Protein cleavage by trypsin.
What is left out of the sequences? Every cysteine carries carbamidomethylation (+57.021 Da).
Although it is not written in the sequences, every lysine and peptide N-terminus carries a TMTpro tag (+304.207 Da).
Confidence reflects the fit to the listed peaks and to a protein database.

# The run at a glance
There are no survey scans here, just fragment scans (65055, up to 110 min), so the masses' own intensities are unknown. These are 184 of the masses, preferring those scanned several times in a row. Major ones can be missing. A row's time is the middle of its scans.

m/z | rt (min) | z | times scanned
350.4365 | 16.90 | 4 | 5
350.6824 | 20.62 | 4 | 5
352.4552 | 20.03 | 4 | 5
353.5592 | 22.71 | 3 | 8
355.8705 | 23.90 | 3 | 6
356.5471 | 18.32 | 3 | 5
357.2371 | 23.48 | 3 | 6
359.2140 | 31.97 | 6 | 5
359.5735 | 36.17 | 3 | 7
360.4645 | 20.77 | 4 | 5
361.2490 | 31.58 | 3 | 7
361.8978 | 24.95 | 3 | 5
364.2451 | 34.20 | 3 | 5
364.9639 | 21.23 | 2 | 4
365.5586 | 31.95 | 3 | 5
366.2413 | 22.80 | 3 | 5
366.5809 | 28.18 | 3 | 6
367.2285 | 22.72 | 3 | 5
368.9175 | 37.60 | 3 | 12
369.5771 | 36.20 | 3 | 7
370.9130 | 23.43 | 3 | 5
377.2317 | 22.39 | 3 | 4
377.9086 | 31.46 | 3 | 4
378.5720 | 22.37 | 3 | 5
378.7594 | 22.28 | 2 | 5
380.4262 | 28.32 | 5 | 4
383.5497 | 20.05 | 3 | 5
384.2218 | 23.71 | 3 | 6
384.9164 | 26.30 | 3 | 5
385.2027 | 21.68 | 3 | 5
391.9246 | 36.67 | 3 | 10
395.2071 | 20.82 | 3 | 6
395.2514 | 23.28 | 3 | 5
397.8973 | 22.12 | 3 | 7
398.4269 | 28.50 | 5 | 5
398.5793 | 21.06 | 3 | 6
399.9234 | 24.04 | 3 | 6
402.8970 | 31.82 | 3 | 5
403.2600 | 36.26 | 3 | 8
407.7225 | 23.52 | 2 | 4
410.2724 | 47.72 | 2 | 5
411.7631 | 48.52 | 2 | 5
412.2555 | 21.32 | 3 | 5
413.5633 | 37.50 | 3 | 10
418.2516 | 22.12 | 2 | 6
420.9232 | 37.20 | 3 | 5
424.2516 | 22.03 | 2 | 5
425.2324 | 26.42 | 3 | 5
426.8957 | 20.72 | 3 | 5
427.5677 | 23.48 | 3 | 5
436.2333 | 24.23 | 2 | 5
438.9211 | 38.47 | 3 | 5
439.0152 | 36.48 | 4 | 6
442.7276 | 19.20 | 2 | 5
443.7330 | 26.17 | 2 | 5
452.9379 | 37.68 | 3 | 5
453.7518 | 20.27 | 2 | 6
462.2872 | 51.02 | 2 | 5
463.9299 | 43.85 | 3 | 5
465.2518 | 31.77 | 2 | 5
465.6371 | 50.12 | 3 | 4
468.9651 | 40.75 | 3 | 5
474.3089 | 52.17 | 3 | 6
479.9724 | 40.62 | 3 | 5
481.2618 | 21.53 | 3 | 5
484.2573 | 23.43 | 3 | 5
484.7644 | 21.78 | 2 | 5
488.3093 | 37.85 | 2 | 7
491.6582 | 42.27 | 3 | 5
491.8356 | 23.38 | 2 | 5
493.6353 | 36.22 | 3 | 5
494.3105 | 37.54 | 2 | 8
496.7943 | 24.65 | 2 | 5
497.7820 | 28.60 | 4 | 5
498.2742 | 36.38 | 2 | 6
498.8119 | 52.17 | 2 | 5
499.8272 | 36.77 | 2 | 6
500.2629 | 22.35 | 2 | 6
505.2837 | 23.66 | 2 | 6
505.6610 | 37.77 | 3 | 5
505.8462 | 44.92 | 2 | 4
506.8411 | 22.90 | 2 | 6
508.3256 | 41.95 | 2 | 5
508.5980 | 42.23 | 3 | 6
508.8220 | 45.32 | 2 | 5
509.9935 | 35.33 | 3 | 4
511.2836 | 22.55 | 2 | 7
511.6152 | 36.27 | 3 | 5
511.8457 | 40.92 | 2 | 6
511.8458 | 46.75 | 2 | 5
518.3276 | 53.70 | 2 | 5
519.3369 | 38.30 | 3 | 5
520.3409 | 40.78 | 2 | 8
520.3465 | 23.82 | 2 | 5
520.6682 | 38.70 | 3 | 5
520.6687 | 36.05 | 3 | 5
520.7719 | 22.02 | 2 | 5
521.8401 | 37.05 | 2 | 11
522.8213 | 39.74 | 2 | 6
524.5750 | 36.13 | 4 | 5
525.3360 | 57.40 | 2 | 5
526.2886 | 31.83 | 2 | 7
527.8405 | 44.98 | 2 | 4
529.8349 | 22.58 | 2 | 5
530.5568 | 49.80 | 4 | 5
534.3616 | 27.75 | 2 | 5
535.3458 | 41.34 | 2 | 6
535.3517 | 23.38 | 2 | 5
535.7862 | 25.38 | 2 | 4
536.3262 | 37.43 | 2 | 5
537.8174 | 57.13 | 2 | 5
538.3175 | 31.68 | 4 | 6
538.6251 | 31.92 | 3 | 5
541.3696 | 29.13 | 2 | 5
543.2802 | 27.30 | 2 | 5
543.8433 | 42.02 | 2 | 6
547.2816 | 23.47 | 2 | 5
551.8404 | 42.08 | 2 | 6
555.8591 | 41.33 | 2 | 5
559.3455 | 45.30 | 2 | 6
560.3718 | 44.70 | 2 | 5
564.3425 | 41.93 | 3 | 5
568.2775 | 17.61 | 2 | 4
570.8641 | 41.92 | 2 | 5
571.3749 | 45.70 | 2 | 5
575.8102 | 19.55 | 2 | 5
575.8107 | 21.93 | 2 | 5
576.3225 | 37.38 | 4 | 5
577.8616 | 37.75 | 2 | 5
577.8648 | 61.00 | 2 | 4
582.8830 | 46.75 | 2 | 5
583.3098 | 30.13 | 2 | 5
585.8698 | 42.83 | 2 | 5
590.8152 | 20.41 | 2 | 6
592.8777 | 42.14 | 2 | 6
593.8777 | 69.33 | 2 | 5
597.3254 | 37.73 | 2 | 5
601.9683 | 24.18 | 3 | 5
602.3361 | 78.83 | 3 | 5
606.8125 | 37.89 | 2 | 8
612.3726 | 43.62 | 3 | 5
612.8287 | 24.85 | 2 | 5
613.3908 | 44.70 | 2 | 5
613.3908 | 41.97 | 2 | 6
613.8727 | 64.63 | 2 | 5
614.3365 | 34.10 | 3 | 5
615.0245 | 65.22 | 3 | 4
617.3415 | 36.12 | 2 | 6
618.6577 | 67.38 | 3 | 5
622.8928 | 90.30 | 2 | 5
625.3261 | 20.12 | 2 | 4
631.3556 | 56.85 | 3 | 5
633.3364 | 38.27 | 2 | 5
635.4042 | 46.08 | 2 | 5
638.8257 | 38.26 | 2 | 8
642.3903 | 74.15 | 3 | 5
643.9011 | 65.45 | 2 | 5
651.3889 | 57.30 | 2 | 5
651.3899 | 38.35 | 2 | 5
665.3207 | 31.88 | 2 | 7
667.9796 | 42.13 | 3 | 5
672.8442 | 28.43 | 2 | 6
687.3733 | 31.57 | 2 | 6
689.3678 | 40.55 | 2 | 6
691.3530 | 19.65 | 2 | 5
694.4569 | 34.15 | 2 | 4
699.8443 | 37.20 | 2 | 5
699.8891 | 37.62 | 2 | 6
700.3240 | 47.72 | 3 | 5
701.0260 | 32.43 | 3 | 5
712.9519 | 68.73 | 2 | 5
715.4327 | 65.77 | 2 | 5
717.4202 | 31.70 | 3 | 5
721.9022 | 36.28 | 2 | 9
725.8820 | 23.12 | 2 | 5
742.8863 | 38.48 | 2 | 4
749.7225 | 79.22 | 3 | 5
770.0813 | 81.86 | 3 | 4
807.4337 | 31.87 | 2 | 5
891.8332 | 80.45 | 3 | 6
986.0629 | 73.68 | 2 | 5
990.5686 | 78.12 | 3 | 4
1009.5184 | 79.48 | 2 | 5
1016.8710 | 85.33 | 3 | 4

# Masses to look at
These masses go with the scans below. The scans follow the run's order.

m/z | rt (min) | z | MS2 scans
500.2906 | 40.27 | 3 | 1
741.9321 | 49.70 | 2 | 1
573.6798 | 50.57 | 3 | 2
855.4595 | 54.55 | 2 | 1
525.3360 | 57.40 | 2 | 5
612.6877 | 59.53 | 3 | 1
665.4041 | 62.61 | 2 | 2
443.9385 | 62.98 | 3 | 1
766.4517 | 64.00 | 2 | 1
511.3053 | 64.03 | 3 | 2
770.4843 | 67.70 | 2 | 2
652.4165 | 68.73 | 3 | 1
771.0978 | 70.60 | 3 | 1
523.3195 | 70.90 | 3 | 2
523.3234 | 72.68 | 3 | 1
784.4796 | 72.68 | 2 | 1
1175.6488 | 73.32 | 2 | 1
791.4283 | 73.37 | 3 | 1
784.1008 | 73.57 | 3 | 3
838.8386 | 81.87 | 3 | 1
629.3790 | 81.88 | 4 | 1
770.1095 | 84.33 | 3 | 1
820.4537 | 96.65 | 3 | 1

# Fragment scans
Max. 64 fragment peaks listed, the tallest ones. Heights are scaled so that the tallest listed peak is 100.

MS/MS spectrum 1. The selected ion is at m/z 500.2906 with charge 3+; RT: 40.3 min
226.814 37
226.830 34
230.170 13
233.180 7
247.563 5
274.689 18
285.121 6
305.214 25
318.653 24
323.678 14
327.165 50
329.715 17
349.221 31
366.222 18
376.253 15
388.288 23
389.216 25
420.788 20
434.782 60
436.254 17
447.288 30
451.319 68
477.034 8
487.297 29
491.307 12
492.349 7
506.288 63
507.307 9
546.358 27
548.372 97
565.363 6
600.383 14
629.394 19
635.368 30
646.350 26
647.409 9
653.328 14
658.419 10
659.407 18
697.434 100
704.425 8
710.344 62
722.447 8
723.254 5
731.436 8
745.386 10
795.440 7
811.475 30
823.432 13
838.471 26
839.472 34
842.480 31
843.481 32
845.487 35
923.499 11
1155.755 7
Peak identities:
y2	548.372
y1	451.319
b2	506.288
b4	710.344
b4-CH4SO	646.350
cleaved tag	305.214
y3-NH3	659.407
y2 2+	274.689
b3	653.328
b5	823.432
y3-H2O	658.419
Best match: SNM(ox)GIQPK, 0.99

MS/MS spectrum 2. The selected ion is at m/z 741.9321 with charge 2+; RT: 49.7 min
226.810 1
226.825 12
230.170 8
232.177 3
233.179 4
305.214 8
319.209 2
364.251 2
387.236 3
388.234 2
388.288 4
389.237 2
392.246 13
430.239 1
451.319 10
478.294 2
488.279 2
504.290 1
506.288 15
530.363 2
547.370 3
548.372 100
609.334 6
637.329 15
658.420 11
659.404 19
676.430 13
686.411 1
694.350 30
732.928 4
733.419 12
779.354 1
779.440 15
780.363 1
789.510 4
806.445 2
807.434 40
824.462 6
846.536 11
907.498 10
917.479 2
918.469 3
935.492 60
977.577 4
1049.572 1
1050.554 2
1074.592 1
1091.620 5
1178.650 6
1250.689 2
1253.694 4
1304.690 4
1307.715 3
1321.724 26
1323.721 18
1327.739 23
Against scan 1, this peptide measures about 16.00 Da lighter. The peaks in common include that scan's b2, y1 and y2. Shifted by that mass: scan 1's b3 to 637.329, b4 to 694.350, b5 to 807.434.
Peak identities:
y2	548.372
b6	935.492
b5	807.434
b4	694.350
y3-NH3	659.404
b3	637.329
a5	779.440
b2	506.288
b1	392.246
y3	676.430
precursor-NH3 2+	733.419
y3-H2O	658.420
y5	846.536
a6	907.498
y1	451.319
cleaved tag	305.214
a3	609.334
y7	1091.620
y6	977.577
precursor-H2O 2+	732.928
y4	789.510
b6-NH3	918.469
a1	364.251
b6-H2O	917.479
y2-H2O	530.363
a2	478.294
b2-H2O	488.279
y7-NH3	1074.592
Best match: SNMGIQPK, 0.99

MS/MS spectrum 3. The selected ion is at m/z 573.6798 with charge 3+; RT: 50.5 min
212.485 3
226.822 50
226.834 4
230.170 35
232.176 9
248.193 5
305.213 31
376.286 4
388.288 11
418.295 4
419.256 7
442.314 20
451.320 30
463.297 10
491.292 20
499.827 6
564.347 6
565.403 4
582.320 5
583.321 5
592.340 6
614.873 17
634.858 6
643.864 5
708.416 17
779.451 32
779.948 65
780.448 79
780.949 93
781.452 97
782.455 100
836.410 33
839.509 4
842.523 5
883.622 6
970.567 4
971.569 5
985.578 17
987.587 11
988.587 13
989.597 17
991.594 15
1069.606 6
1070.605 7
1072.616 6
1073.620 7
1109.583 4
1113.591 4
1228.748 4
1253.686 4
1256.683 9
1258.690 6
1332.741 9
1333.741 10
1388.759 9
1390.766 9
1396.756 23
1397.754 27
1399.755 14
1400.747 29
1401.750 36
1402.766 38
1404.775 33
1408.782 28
Peak identities: -
Best match: not identified

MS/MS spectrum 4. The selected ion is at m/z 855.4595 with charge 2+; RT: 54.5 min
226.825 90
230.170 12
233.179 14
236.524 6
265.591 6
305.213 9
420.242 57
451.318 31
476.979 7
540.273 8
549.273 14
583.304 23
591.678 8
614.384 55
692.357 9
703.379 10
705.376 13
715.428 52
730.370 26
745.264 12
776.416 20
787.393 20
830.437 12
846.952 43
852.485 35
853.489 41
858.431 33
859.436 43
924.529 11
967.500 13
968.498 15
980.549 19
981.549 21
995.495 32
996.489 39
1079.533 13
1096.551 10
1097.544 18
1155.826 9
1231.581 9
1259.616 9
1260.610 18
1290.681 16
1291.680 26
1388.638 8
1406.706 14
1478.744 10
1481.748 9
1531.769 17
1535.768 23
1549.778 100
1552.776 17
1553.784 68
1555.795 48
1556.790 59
Peak identities:
b1	420.242
y2	614.384
y3	715.428
precursor-NH3 2+	846.952
y4	852.485
b5	858.431
b6	995.495
y1	451.318
b3	730.370
b2	583.304
y6 13C	981.549
b4	787.393
y6	980.549
y8	1290.681
a6 13C	968.498
a6	967.500
a5	830.437
b7	1096.551
b8	1259.616
cleaved tag	305.213
Best match: DYFGAHTYK, 0.99

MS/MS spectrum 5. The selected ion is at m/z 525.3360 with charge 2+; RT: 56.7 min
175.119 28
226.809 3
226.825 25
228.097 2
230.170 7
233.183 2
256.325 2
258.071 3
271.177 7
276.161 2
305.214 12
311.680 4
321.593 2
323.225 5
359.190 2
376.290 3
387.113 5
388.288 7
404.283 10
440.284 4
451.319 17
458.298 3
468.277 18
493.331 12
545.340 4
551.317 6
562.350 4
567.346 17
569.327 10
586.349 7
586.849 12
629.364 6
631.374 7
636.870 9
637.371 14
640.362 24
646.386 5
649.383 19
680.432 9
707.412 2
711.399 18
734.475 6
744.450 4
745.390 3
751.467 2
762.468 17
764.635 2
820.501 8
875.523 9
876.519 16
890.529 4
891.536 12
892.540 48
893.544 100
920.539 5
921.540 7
Peak identities:
y1	175.119
b4	649.383
b5	762.468
cleaved tag	305.214
b1	404.283
y2-NH3	271.177
b4-H2O	631.374
y6-NH3	629.364
a5	734.475
y6	646.386
b3	562.350
y5	545.340
b5-H2O	744.450
a1	376.290
Best match: VTGSLLR, 0.90

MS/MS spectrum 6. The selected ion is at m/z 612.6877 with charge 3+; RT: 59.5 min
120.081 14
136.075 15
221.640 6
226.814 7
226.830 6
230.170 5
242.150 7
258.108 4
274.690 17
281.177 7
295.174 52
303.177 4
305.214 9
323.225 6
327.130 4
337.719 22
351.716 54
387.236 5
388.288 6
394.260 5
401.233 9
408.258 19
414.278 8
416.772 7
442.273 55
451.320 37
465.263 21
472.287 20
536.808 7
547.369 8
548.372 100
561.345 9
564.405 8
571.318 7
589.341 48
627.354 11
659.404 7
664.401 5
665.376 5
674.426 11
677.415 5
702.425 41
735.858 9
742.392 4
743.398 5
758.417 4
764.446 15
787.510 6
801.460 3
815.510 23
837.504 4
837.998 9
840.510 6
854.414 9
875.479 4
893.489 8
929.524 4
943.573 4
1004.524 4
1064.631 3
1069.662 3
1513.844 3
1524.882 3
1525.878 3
Peak identities:
y2	548.372
b1	442.273
b3 2+	351.716
b2 2+	295.174
b2	589.341
b3	702.425
y1	451.320
b4	815.510
b5 2+	472.287
b4 2+	408.258
y2 2+	274.690
y4	764.446
immonium F	120.081
a3	674.426
cleaved tag	305.214
a2	561.345
y5	893.489
a1	414.278
y3-H2O	659.404
b6 2+	536.808
internal-LQ	242.150
b7-H2O 2+	571.318
b1 2+	221.640
a4	787.510
y3	677.415
b5	943.573
internal-QE	258.108
y5-H2O	875.479
y6-NH3	1004.524
Best match: HFLLQESEPK, 0.99

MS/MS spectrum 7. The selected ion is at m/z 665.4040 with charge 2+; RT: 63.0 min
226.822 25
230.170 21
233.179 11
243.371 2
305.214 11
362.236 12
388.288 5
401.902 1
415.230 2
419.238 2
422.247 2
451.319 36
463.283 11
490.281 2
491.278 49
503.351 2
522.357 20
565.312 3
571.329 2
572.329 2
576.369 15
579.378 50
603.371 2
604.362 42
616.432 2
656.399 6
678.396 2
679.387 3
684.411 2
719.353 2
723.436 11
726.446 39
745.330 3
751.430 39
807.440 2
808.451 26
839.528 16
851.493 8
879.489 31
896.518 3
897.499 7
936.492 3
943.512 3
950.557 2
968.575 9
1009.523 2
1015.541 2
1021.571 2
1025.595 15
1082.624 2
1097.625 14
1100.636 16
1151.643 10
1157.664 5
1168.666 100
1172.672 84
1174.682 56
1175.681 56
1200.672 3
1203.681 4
Peak identities:
y3	579.378
b2	491.278
b3	604.362
b4	751.430
y4	726.446
y1	451.319
b6	879.489
b5	808.451
y2	522.357
y5	839.528
a3	576.369
b1	362.236
a4	723.436
a2	463.283
cleaved tag	305.214
y6	968.575
a6	851.493
precursor-H2O 2+	656.399
y6-H2O	950.557
Best match: GELFGAK, 0.99

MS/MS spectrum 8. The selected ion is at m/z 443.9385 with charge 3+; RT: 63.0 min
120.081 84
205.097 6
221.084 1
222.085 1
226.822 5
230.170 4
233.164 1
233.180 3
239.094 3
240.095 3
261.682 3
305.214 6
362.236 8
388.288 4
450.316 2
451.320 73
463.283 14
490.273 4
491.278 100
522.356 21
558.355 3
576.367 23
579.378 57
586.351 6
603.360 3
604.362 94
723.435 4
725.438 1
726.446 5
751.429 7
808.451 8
Same neutral mass as scan 7, at another charge and at about the same time. Recurring here: that scan's b2, b3, b4, b5, y1, y2, y3 and y4.
Peak identities:
b2	491.278
b3	604.362
immonium F	120.081
y1	451.320
y3	579.378
a3	576.367
y2	522.356
a2	463.283
b5	808.451
b1	362.236
b4	751.429
cleaved tag	305.214
internal-FG	205.097
b3-H2O	586.351
y4	726.446
a4	723.435
y2 2+	261.682
Best match: GELFGAK, 0.99

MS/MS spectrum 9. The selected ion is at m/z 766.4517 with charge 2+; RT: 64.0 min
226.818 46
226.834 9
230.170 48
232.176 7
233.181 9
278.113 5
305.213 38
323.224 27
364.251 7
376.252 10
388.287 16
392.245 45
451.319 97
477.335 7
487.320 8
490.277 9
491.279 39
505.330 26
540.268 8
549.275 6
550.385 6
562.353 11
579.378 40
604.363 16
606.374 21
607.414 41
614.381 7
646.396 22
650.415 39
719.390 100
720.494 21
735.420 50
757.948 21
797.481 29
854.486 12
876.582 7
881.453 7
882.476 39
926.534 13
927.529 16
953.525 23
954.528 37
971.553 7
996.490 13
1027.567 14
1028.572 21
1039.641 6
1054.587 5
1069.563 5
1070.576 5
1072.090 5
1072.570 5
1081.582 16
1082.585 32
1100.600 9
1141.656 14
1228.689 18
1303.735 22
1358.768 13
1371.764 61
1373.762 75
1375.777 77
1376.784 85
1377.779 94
Peak identities:
y1	451.319
b4	735.420
b1	392.245
y2	579.378
y3	650.415
cleaved tag	305.213
y4	797.481
b2	505.330
b6	953.525
b3	606.374
b7	1081.582
y6	1027.567
y2-NH3	562.353
b2-H2O	487.320
a2	477.335
a1	364.251
Best match: SLTEFAQK, 0.99

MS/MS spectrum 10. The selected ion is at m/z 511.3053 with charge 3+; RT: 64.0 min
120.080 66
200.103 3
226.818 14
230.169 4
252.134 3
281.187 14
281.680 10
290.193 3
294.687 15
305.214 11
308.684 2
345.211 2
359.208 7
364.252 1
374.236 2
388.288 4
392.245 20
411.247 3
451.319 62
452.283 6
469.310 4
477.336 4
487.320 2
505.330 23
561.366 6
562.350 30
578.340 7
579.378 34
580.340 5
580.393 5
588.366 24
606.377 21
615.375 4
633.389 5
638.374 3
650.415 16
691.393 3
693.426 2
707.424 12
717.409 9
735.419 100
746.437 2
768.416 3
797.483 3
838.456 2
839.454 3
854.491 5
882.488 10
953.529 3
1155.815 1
Same neutral mass as scan 9, in a different charge state and at about the same time. Shared peaks include scan 9's b2, b3, b4, b6, y1, y2, y3 and y4.
Peak identities:
b4	735.419
immonium F	120.080
y1	451.319
y2	579.378
y2-NH3	562.350
b3-H2O	588.366
b2	505.330
b3	606.377
b1	392.245
y3	650.415
a4	707.424
cleaved tag	305.214
b5	882.488
y2-NH3 2+	281.680
b4-H2O	717.409
y2-H2O	561.366
a5	854.491
y3-NH3	633.389
a2	477.336
b6	953.529
y2 2+	290.193
internal-AQ	200.103
y4	797.483
b2-H2O	487.320
a1	364.252
Best match: SLTEFAQK, 0.99
Probable co-eluting peptide: FQLAENIHVR (3+), giving y3 411.247, b2 580.340, y5 638.374, b3 693.426, y7 838.456

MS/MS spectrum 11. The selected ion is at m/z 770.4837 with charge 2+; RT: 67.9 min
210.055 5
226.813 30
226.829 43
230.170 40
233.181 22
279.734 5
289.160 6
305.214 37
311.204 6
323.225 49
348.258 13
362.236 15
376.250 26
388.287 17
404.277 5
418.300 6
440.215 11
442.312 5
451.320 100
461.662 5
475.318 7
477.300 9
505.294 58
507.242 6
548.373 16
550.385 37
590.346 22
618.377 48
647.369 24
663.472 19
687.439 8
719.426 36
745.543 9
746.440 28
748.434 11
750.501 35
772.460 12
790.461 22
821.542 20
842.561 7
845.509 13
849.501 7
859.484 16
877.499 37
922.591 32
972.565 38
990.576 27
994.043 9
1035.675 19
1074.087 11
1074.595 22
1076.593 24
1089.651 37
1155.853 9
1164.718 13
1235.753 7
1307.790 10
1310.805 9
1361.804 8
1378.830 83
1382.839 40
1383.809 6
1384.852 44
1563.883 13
Peak identities:
y1	451.320
b2	505.294
b3	618.377
b7-H2O	972.565
b8	1089.651
cleaved tag	305.214
y2	550.385
b6	877.499
b4	719.426
y4	750.501
y6	922.591
b7	990.576
b1	376.250
b5	790.461
y5	821.542
y3	663.472
y7	1035.675
b6-H2O	859.484
y8	1164.718
a1	348.258
b5-H2O	772.460
a2	477.300
a6	849.501
Best match: AEITASLVK, 0.99

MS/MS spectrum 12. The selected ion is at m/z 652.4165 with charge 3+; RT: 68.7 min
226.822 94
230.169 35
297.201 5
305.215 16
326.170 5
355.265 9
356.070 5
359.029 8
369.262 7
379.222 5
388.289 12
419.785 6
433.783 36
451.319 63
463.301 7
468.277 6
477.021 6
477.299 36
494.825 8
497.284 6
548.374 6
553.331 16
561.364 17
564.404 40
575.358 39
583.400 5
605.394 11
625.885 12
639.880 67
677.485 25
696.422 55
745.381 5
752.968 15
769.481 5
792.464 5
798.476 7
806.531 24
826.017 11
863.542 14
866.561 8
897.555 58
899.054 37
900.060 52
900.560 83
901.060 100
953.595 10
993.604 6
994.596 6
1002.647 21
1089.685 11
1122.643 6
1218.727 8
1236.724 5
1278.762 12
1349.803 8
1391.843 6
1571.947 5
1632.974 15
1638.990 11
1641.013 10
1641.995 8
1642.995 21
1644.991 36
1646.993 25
Peak identities:
b6 2+	639.880
y1	451.319
b7 2+	696.422
y2	564.404
b5 2+	575.358
b3 2+	477.299
b2 2+	433.783
y3	677.485
y4	806.531
y6	1002.647
cleaved tag	305.215
b8 2+	752.968
b6	1278.762
y7	1089.685
b3	953.595
b2	866.561
y8	1218.727
b1 2+	369.262
b7	1391.843
internal-PVE	326.170
Best match: KESPVELLK, 0.99

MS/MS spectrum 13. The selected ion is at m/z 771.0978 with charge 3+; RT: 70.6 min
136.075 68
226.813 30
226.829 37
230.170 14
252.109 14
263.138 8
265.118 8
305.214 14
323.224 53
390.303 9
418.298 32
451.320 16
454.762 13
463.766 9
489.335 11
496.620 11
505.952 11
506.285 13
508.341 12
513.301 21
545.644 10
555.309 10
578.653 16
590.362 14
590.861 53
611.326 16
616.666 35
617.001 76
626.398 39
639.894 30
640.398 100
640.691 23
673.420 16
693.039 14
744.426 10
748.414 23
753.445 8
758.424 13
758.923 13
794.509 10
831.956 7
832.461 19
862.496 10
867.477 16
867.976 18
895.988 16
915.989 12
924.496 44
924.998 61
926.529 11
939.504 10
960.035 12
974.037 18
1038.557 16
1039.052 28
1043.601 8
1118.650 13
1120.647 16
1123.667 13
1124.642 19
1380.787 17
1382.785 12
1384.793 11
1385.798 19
Peak identities:
b1	418.298
b4	673.420
y1	451.320
cleaved tag	305.214
y2	508.341
b2	489.335
b7-H2O	926.529
y7	939.504
a1	390.303
y5	753.445
b8	1043.601
Best match: IAPSPSSVMVVGESGTGK, 0.90

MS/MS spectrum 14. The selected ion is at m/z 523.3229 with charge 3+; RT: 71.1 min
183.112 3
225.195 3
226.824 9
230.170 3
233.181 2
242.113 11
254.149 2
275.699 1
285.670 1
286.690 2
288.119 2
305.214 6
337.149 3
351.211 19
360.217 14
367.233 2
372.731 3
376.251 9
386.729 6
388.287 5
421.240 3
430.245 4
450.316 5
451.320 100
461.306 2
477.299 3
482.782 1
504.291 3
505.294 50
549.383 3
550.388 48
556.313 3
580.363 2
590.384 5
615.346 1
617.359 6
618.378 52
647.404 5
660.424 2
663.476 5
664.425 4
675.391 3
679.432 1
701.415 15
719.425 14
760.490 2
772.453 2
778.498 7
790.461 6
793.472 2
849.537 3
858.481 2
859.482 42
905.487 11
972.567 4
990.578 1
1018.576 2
Relative to scan 11, the neutral mass is about 27.99 Da heavier. Recurring here: scan 11's b1, b2, b3, b4, b5, y1, y2 and y3. Moved by the same mass: that scan's b6 to 905.487, b7 to 1018.576, y4 to 778.498, y5 to 849.537.
Peak identities:
y1	451.320
b3	618.378
b2	505.294
y2	550.388
b4-H2O	701.415
b4	719.425
b6	905.487
b1	376.251
y4	778.498
cleaved tag	305.214
b5	790.461
y3	663.476
a3	590.384
a2	477.299
y5	849.537
y4-H2O	760.490
b7	1018.576
b5-H2O	772.453
internal-TAS(fo)	288.119
y2 2+	275.699
a7	990.578
Best match: AEITAS(fo)LVK, 0.90

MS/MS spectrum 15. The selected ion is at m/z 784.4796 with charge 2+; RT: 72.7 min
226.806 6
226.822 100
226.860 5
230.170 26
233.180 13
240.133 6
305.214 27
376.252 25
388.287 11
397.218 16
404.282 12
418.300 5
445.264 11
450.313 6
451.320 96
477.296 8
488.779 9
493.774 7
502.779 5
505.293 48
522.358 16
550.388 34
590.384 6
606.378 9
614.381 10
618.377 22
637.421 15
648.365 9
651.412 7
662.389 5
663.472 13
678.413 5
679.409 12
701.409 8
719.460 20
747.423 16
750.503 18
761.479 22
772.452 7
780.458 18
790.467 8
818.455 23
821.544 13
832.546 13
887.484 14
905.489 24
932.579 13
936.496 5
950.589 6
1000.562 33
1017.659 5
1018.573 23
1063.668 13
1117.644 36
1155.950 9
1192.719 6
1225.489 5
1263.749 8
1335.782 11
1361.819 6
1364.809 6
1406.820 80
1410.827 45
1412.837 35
Same neutral mass as scan 14, at another charge, but 2 min later. A modification may sit on another residue here, which would move the fragments between the two sites. Recurring here: scan 14's b1, b2, b3, b6, b7, y1, y2 and y3.
Peak identities:
y1	451.320
b2	505.293
b8	1117.644
y2	550.388
b7-H2O	1000.562
cleaved tag	305.214
b1	376.252
b6	905.489
b7	1018.573
b5	818.455
b3	618.377
y4	750.503
b4	747.423
b6-H2O	887.484
y3	663.472
y5	821.544
y7	1063.668
y6-H2O	932.579
a2	477.296
a5	790.467
y8	1192.719
y6	950.589
a3	590.384
Best match: AEIT(fo)ASLVK, 0.90

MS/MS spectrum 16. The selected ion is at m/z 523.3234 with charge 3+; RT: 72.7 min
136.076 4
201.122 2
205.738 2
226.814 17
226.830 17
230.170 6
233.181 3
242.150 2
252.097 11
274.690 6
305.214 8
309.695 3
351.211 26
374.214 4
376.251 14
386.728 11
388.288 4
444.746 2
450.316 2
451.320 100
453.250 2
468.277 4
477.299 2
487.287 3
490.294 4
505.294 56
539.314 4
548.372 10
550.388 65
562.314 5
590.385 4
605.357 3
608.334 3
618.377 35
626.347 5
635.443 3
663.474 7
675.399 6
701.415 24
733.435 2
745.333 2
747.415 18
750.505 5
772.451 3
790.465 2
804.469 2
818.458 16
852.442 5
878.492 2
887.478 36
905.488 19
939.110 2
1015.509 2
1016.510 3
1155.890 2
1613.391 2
The same precursor as scan 14, but 2 min later. A modification may sit on another residue here, which would move the fragments between the two sites. Shared peaks include scan 14's b1, b2, b3, b6, y1, y2 and y3.
Peak identities:
y1	451.320
y2	550.388
b2	505.294
b6-H2O	887.478
b3	618.377
b6	905.488
b4	747.415
b5	818.458
b1	376.251
cleaved tag	305.214
y3	663.474
y4	750.505
a3	590.385
b2-H2O	487.287
a2	477.299
a5	790.465
internal-SL	201.122
Best match: AEIT(fo)ASLVK, 0.90

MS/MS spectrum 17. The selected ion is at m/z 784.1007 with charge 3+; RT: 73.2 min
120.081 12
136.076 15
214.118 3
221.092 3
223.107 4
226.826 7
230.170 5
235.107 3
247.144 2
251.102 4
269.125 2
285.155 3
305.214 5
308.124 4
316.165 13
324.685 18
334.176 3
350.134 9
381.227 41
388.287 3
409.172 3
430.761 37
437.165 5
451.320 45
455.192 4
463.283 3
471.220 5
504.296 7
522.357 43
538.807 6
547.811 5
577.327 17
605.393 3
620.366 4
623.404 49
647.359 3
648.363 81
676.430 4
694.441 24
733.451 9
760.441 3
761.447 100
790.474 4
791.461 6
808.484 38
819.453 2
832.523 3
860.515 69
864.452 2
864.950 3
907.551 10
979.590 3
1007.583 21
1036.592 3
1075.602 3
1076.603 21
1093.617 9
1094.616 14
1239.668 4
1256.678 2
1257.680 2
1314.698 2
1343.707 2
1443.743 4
Peak identities:
b5	761.447
b4	648.363
b6	860.515
y3	623.404
y1	451.320
y2	522.357
y5	808.484
y4	694.441
b8-H2O	1076.603
b7	1007.583
b3	577.327
immonium Y	136.076
b8	1094.616
internal-VFS-H2O	316.165
immonium F	120.081
y6	907.551
a5	733.451
y8	1093.617
internal-YGE	350.134
y5-NH3	791.461
cleaved tag	305.214
internal-SYGE	437.165
internal-SY-CO	223.107
y5-H2O	790.474
internal-SYG	308.124
b9-H2O	1239.668
y4-H2O	676.430
a4	620.366
b11	1443.743
internal-SY	251.102
internal-FSYG	455.192
b2	463.283
internal-VNA	285.155
internal-YG	221.092
internal-VFS	334.176
a6	832.523
y3-H2O	605.393
internal-VN	214.118
y7	1036.592
a7	979.590
internal-FS	235.107
y8-H2O	1075.602
b9	1257.680
internal-VF	247.144
b10	1314.698
y9	1256.678
y10	1343.707
Best match: GTNAIVFSYGEVNATAK, 0.99

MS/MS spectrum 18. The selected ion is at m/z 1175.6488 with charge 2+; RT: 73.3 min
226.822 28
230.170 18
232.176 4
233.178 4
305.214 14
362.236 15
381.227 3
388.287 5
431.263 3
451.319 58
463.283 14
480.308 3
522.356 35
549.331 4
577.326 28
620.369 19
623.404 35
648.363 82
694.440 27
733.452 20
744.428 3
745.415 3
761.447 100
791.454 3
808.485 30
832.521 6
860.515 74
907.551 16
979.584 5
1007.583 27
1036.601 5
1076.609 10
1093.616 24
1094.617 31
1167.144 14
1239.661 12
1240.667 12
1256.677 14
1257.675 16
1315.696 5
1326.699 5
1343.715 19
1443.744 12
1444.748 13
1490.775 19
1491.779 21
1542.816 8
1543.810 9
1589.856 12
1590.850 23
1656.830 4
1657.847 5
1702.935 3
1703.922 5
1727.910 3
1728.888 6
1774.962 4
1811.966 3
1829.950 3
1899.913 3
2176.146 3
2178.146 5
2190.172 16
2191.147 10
Same neutral mass as scan 17, in a different charge state and at about the same time. Shared peaks include scan 17's y3, y4, y5, y6, y7, y8, y9 and y10.
Peak identities:
b5	761.447
b4	648.363
b6	860.515
y1	451.319
y2	522.356
y3	623.404
b8	1094.617
y5	808.485
b3	577.326
y4	694.440
b7	1007.583
y8	1093.616
y12 13C	1590.850
y11 13C	1491.779
a5	733.452
y11	1490.775
y10	1343.715
a4	620.369
b9	1257.675
y6	907.551
b1	362.236
b2	463.283
cleaved tag	305.214
precursor-NH3 2+	1167.144
y9	1256.677
b11 13C	1444.748
b9-H2O 13C	1240.667
y12	1589.856
b9-H2O	1239.661
b11	1443.744
b8-H2O	1076.609
b12 13C	1543.810
b12	1542.816
a6	832.521
y7	1036.601
a7	979.584
a3	549.331
y13	1702.935
internal-AIVF	431.263
y5-NH3	791.454
Best match: GTNAIVFSYGEVNATAK, 0.99

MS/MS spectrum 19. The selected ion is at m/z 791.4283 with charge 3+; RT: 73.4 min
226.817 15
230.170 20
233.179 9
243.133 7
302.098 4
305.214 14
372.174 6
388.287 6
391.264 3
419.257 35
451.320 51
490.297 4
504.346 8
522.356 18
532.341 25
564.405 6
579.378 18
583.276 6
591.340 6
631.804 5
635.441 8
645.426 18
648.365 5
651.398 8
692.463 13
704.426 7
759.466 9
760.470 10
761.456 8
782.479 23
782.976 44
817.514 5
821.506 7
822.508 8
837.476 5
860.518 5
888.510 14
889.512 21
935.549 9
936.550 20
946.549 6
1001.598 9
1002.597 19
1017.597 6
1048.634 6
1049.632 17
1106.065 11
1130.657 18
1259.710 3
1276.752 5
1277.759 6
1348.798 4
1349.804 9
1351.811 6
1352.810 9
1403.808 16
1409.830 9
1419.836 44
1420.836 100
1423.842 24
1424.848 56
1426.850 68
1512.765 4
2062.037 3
Peak identities:
y1	451.320
y2	522.356
cleaved tag	305.214
b5	761.456
y2-H2O	504.346
b6	860.518
b4	648.365
y11	1512.765
Best match: GTNAIVFSYGEVNATAK with a sodium ion in place of a proton (+21.982 Da) (unlocalised), 0.40; or FSHTESDGPLFSQLAK, 0.10
The fragments do not clearly separate these candidates.

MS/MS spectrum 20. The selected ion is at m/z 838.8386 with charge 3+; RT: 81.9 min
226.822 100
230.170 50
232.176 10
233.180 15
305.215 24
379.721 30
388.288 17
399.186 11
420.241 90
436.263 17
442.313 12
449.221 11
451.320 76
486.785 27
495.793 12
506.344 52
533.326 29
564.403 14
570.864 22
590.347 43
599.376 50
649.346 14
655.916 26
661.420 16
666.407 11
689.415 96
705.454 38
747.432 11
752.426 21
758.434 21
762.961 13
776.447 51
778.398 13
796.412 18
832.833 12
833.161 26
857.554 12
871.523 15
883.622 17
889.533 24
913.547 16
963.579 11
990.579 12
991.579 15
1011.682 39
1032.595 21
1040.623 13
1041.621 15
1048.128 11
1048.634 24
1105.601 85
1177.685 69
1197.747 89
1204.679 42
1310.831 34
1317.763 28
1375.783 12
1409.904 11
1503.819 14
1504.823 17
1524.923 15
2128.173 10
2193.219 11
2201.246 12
Peak identities:
b4	689.415
b1	420.241
y6	1197.747
b8	1105.601
y1	451.320
y4 2+	506.344
b5	776.447
y6 2+	599.376
b3	590.347
b9	1204.679
y4	1011.682
y8 2+	705.454
y7	1310.831
b2	533.326
b10	1317.763
y7 2+	655.916
precursor-NH3 3+	833.161
y15 2+ 13C	1048.634
b6	889.533
cleaved tag	305.215
y5 2+	570.864
b15 2+	1032.595
b5-H2O	758.434
b12 13C	1504.823
y2	883.622
a4	661.420
y12 2+	913.547
y9	1524.923
b6-H2O	871.523
b7 13C	991.579
b12	1503.819
y9 2+	762.961
y2 2+	442.313
precursor-H2O 3+	832.833
b7	990.579
y15 2+	1048.128
y8	1409.904
Best match: DLGVSLTDVIGEGAKK, 0.99

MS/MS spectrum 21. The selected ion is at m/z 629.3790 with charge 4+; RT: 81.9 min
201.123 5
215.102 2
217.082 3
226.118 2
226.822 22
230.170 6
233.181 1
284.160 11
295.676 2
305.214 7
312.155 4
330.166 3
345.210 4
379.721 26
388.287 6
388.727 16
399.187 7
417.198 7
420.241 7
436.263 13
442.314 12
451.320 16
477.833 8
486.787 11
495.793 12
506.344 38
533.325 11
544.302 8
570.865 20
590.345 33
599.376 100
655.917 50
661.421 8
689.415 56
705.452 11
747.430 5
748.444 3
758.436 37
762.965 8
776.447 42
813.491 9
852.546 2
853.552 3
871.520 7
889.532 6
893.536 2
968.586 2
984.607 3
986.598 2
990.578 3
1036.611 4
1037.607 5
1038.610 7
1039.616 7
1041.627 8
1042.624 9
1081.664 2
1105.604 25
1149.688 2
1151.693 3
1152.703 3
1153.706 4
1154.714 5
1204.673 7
Same neutral mass as scan 20, at another charge and at about the same time. Recurring here: scan 20's y1, y2 2+, y4 2+, y5 2+, y6 2+, y7 2+, y8 2+ and y9 2+.
Peak identities:
y6 2+	599.376
b4	689.415
y7 2+	655.917
b5	776.447
y4 2+	506.344
b5-H2O	758.436
b3	590.345
b8	1105.604
y5 2+	570.865
y1	451.320
y2 2+	442.314
y8 2+	705.452
b2	533.325
y10 2+	813.491
y3 2+	477.833
y9 2+	762.965
a4	661.421
b1	420.241
y15-NH3 2+	1039.616
b6-H2O	871.520
internal-SLTD	417.198
cleaved tag	305.214
b9	1204.673
b6	889.532
internal-SL	201.123
internal-LTD-H2O	312.155
internal-LTD	330.166
b7	990.578
internal-TD	217.082
internal-DV	215.102
Best match: DLGVSLTDVIGEGAKK, 0.99

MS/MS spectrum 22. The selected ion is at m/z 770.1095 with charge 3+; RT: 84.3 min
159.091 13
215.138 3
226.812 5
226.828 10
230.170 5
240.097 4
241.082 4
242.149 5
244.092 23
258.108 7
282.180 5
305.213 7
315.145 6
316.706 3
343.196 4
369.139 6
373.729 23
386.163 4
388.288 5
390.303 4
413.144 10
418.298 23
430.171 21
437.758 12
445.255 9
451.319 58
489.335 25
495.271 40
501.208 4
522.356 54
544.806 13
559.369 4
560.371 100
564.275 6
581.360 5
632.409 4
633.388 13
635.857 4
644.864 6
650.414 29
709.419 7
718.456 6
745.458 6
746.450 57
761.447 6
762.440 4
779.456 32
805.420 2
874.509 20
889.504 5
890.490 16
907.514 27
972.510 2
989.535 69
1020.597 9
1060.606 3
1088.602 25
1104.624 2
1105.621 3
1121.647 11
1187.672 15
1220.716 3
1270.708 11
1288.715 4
Peak identities:
b3	560.371
b6	989.535
y1	451.319
b4	746.450
y2	522.356
y4	779.456
y3	650.414
y5	907.514
b2	489.335
b7	1088.602
internal-QD	244.092
b1	418.298
internal-WQD	430.171
b5	874.509
y5-NH3	890.490
b8	1187.672
immonium W	159.091
y3-NH3	633.388
b9-H2O	1270.708
y7	1121.647
y6	1020.597
y5-H2O 2+	445.255
cleaved tag	305.213
internal-QE	258.108
internal-WQ	315.145
a4	718.456
y4-H2O	761.447
y5-H2O	889.504
internal-IQ	242.149
internal-AWQD	501.208
a1	390.303
internal-QE-H2O	240.097
b9	1288.715
internal-TIQ	343.196
internal-TI	215.138
a7	1060.606
y7-NH3 13C	1105.621
y8	1220.716
b6-NH3	972.510
y7-NH3	1104.624
Best match: LAAWQDVVTIQEQAK, 0.99

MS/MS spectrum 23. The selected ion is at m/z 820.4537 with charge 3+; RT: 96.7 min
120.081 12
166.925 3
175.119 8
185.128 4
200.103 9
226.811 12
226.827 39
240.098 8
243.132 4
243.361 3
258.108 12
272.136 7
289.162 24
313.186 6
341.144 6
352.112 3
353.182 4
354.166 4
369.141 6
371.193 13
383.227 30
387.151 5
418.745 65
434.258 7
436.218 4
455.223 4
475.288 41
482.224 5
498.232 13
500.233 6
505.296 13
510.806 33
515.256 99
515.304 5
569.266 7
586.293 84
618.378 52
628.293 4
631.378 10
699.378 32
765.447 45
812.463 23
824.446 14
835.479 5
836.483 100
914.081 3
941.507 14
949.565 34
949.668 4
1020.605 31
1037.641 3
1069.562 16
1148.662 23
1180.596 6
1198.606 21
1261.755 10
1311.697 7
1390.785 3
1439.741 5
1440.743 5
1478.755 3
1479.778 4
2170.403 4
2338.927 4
Peak identities:
b5	836.483
y4	515.256
y5	586.293
b3	618.378
b4	765.447
b6	949.565
y6	699.378
b7	1020.605
y2	289.162
y7	812.463
b8	1148.662
y10	1198.606
y9	1069.562
y8	941.507
y4-NH3	498.232
b2	505.296
internal-QIE	371.193
immonium F	120.081
internal-EQ	258.108
b9	1261.755
internal-AQ	200.103
y1	175.119
internal-EQ-H2O	240.098
y11	1311.697
y5-NH3	569.266
b1	434.258
y2-NH3	272.136
internal-LAQ	313.186
internal-PEN	341.144
y10-H2O	1180.596
internal-EQE-H2O	369.141
internal-IEQE	500.233
y12 13C	1440.743
internal-EQE	387.151
y12	1439.741
internal-AI	185.128
internal-QIE-H2O	353.182
internal-IE	243.132
b10	1390.785
Best match: EAIFALAQIEQELIAPENR, 0.99

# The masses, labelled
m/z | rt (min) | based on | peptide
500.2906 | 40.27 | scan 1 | SNM(ox)GIQPK
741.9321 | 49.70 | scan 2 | SNMGIQPK
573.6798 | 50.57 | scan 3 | no label
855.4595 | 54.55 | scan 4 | DYFGAHTYK
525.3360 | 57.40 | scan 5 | VTGSLLR
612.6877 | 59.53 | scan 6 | HFLLQESEPK
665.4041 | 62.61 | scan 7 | GELFGAK
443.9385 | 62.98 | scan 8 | GELFGAK
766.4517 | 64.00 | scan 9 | SLTEFAQK
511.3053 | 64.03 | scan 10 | SLTEFAQK
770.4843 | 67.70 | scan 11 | AEITASLVK
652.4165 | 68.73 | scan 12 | KESPVELLK
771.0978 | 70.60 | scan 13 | IAPSPSSVMVVGESGTGK
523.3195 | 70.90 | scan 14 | AEITAS(fo)LVK
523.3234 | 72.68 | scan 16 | AEIT(fo)ASLVK
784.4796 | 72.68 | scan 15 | AEIT(fo)ASLVK
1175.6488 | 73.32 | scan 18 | GTNAIVFSYGEVNATAK
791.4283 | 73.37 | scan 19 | GTNAIVFSYGEVNATAK and a sodium ion in place of a proton (+21.982 Da), position not fixed by the fragments (only a guess)
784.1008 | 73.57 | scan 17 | GTNAIVFSYGEVNATAK
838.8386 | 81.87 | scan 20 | DLGVSLTDVIGEGAKK
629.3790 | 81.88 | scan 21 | DLGVSLTDVIGEGAKK
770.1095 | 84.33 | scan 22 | LAAWQDVVTIQEQAK
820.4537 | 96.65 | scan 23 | EAIFALAQIEQELIAPENR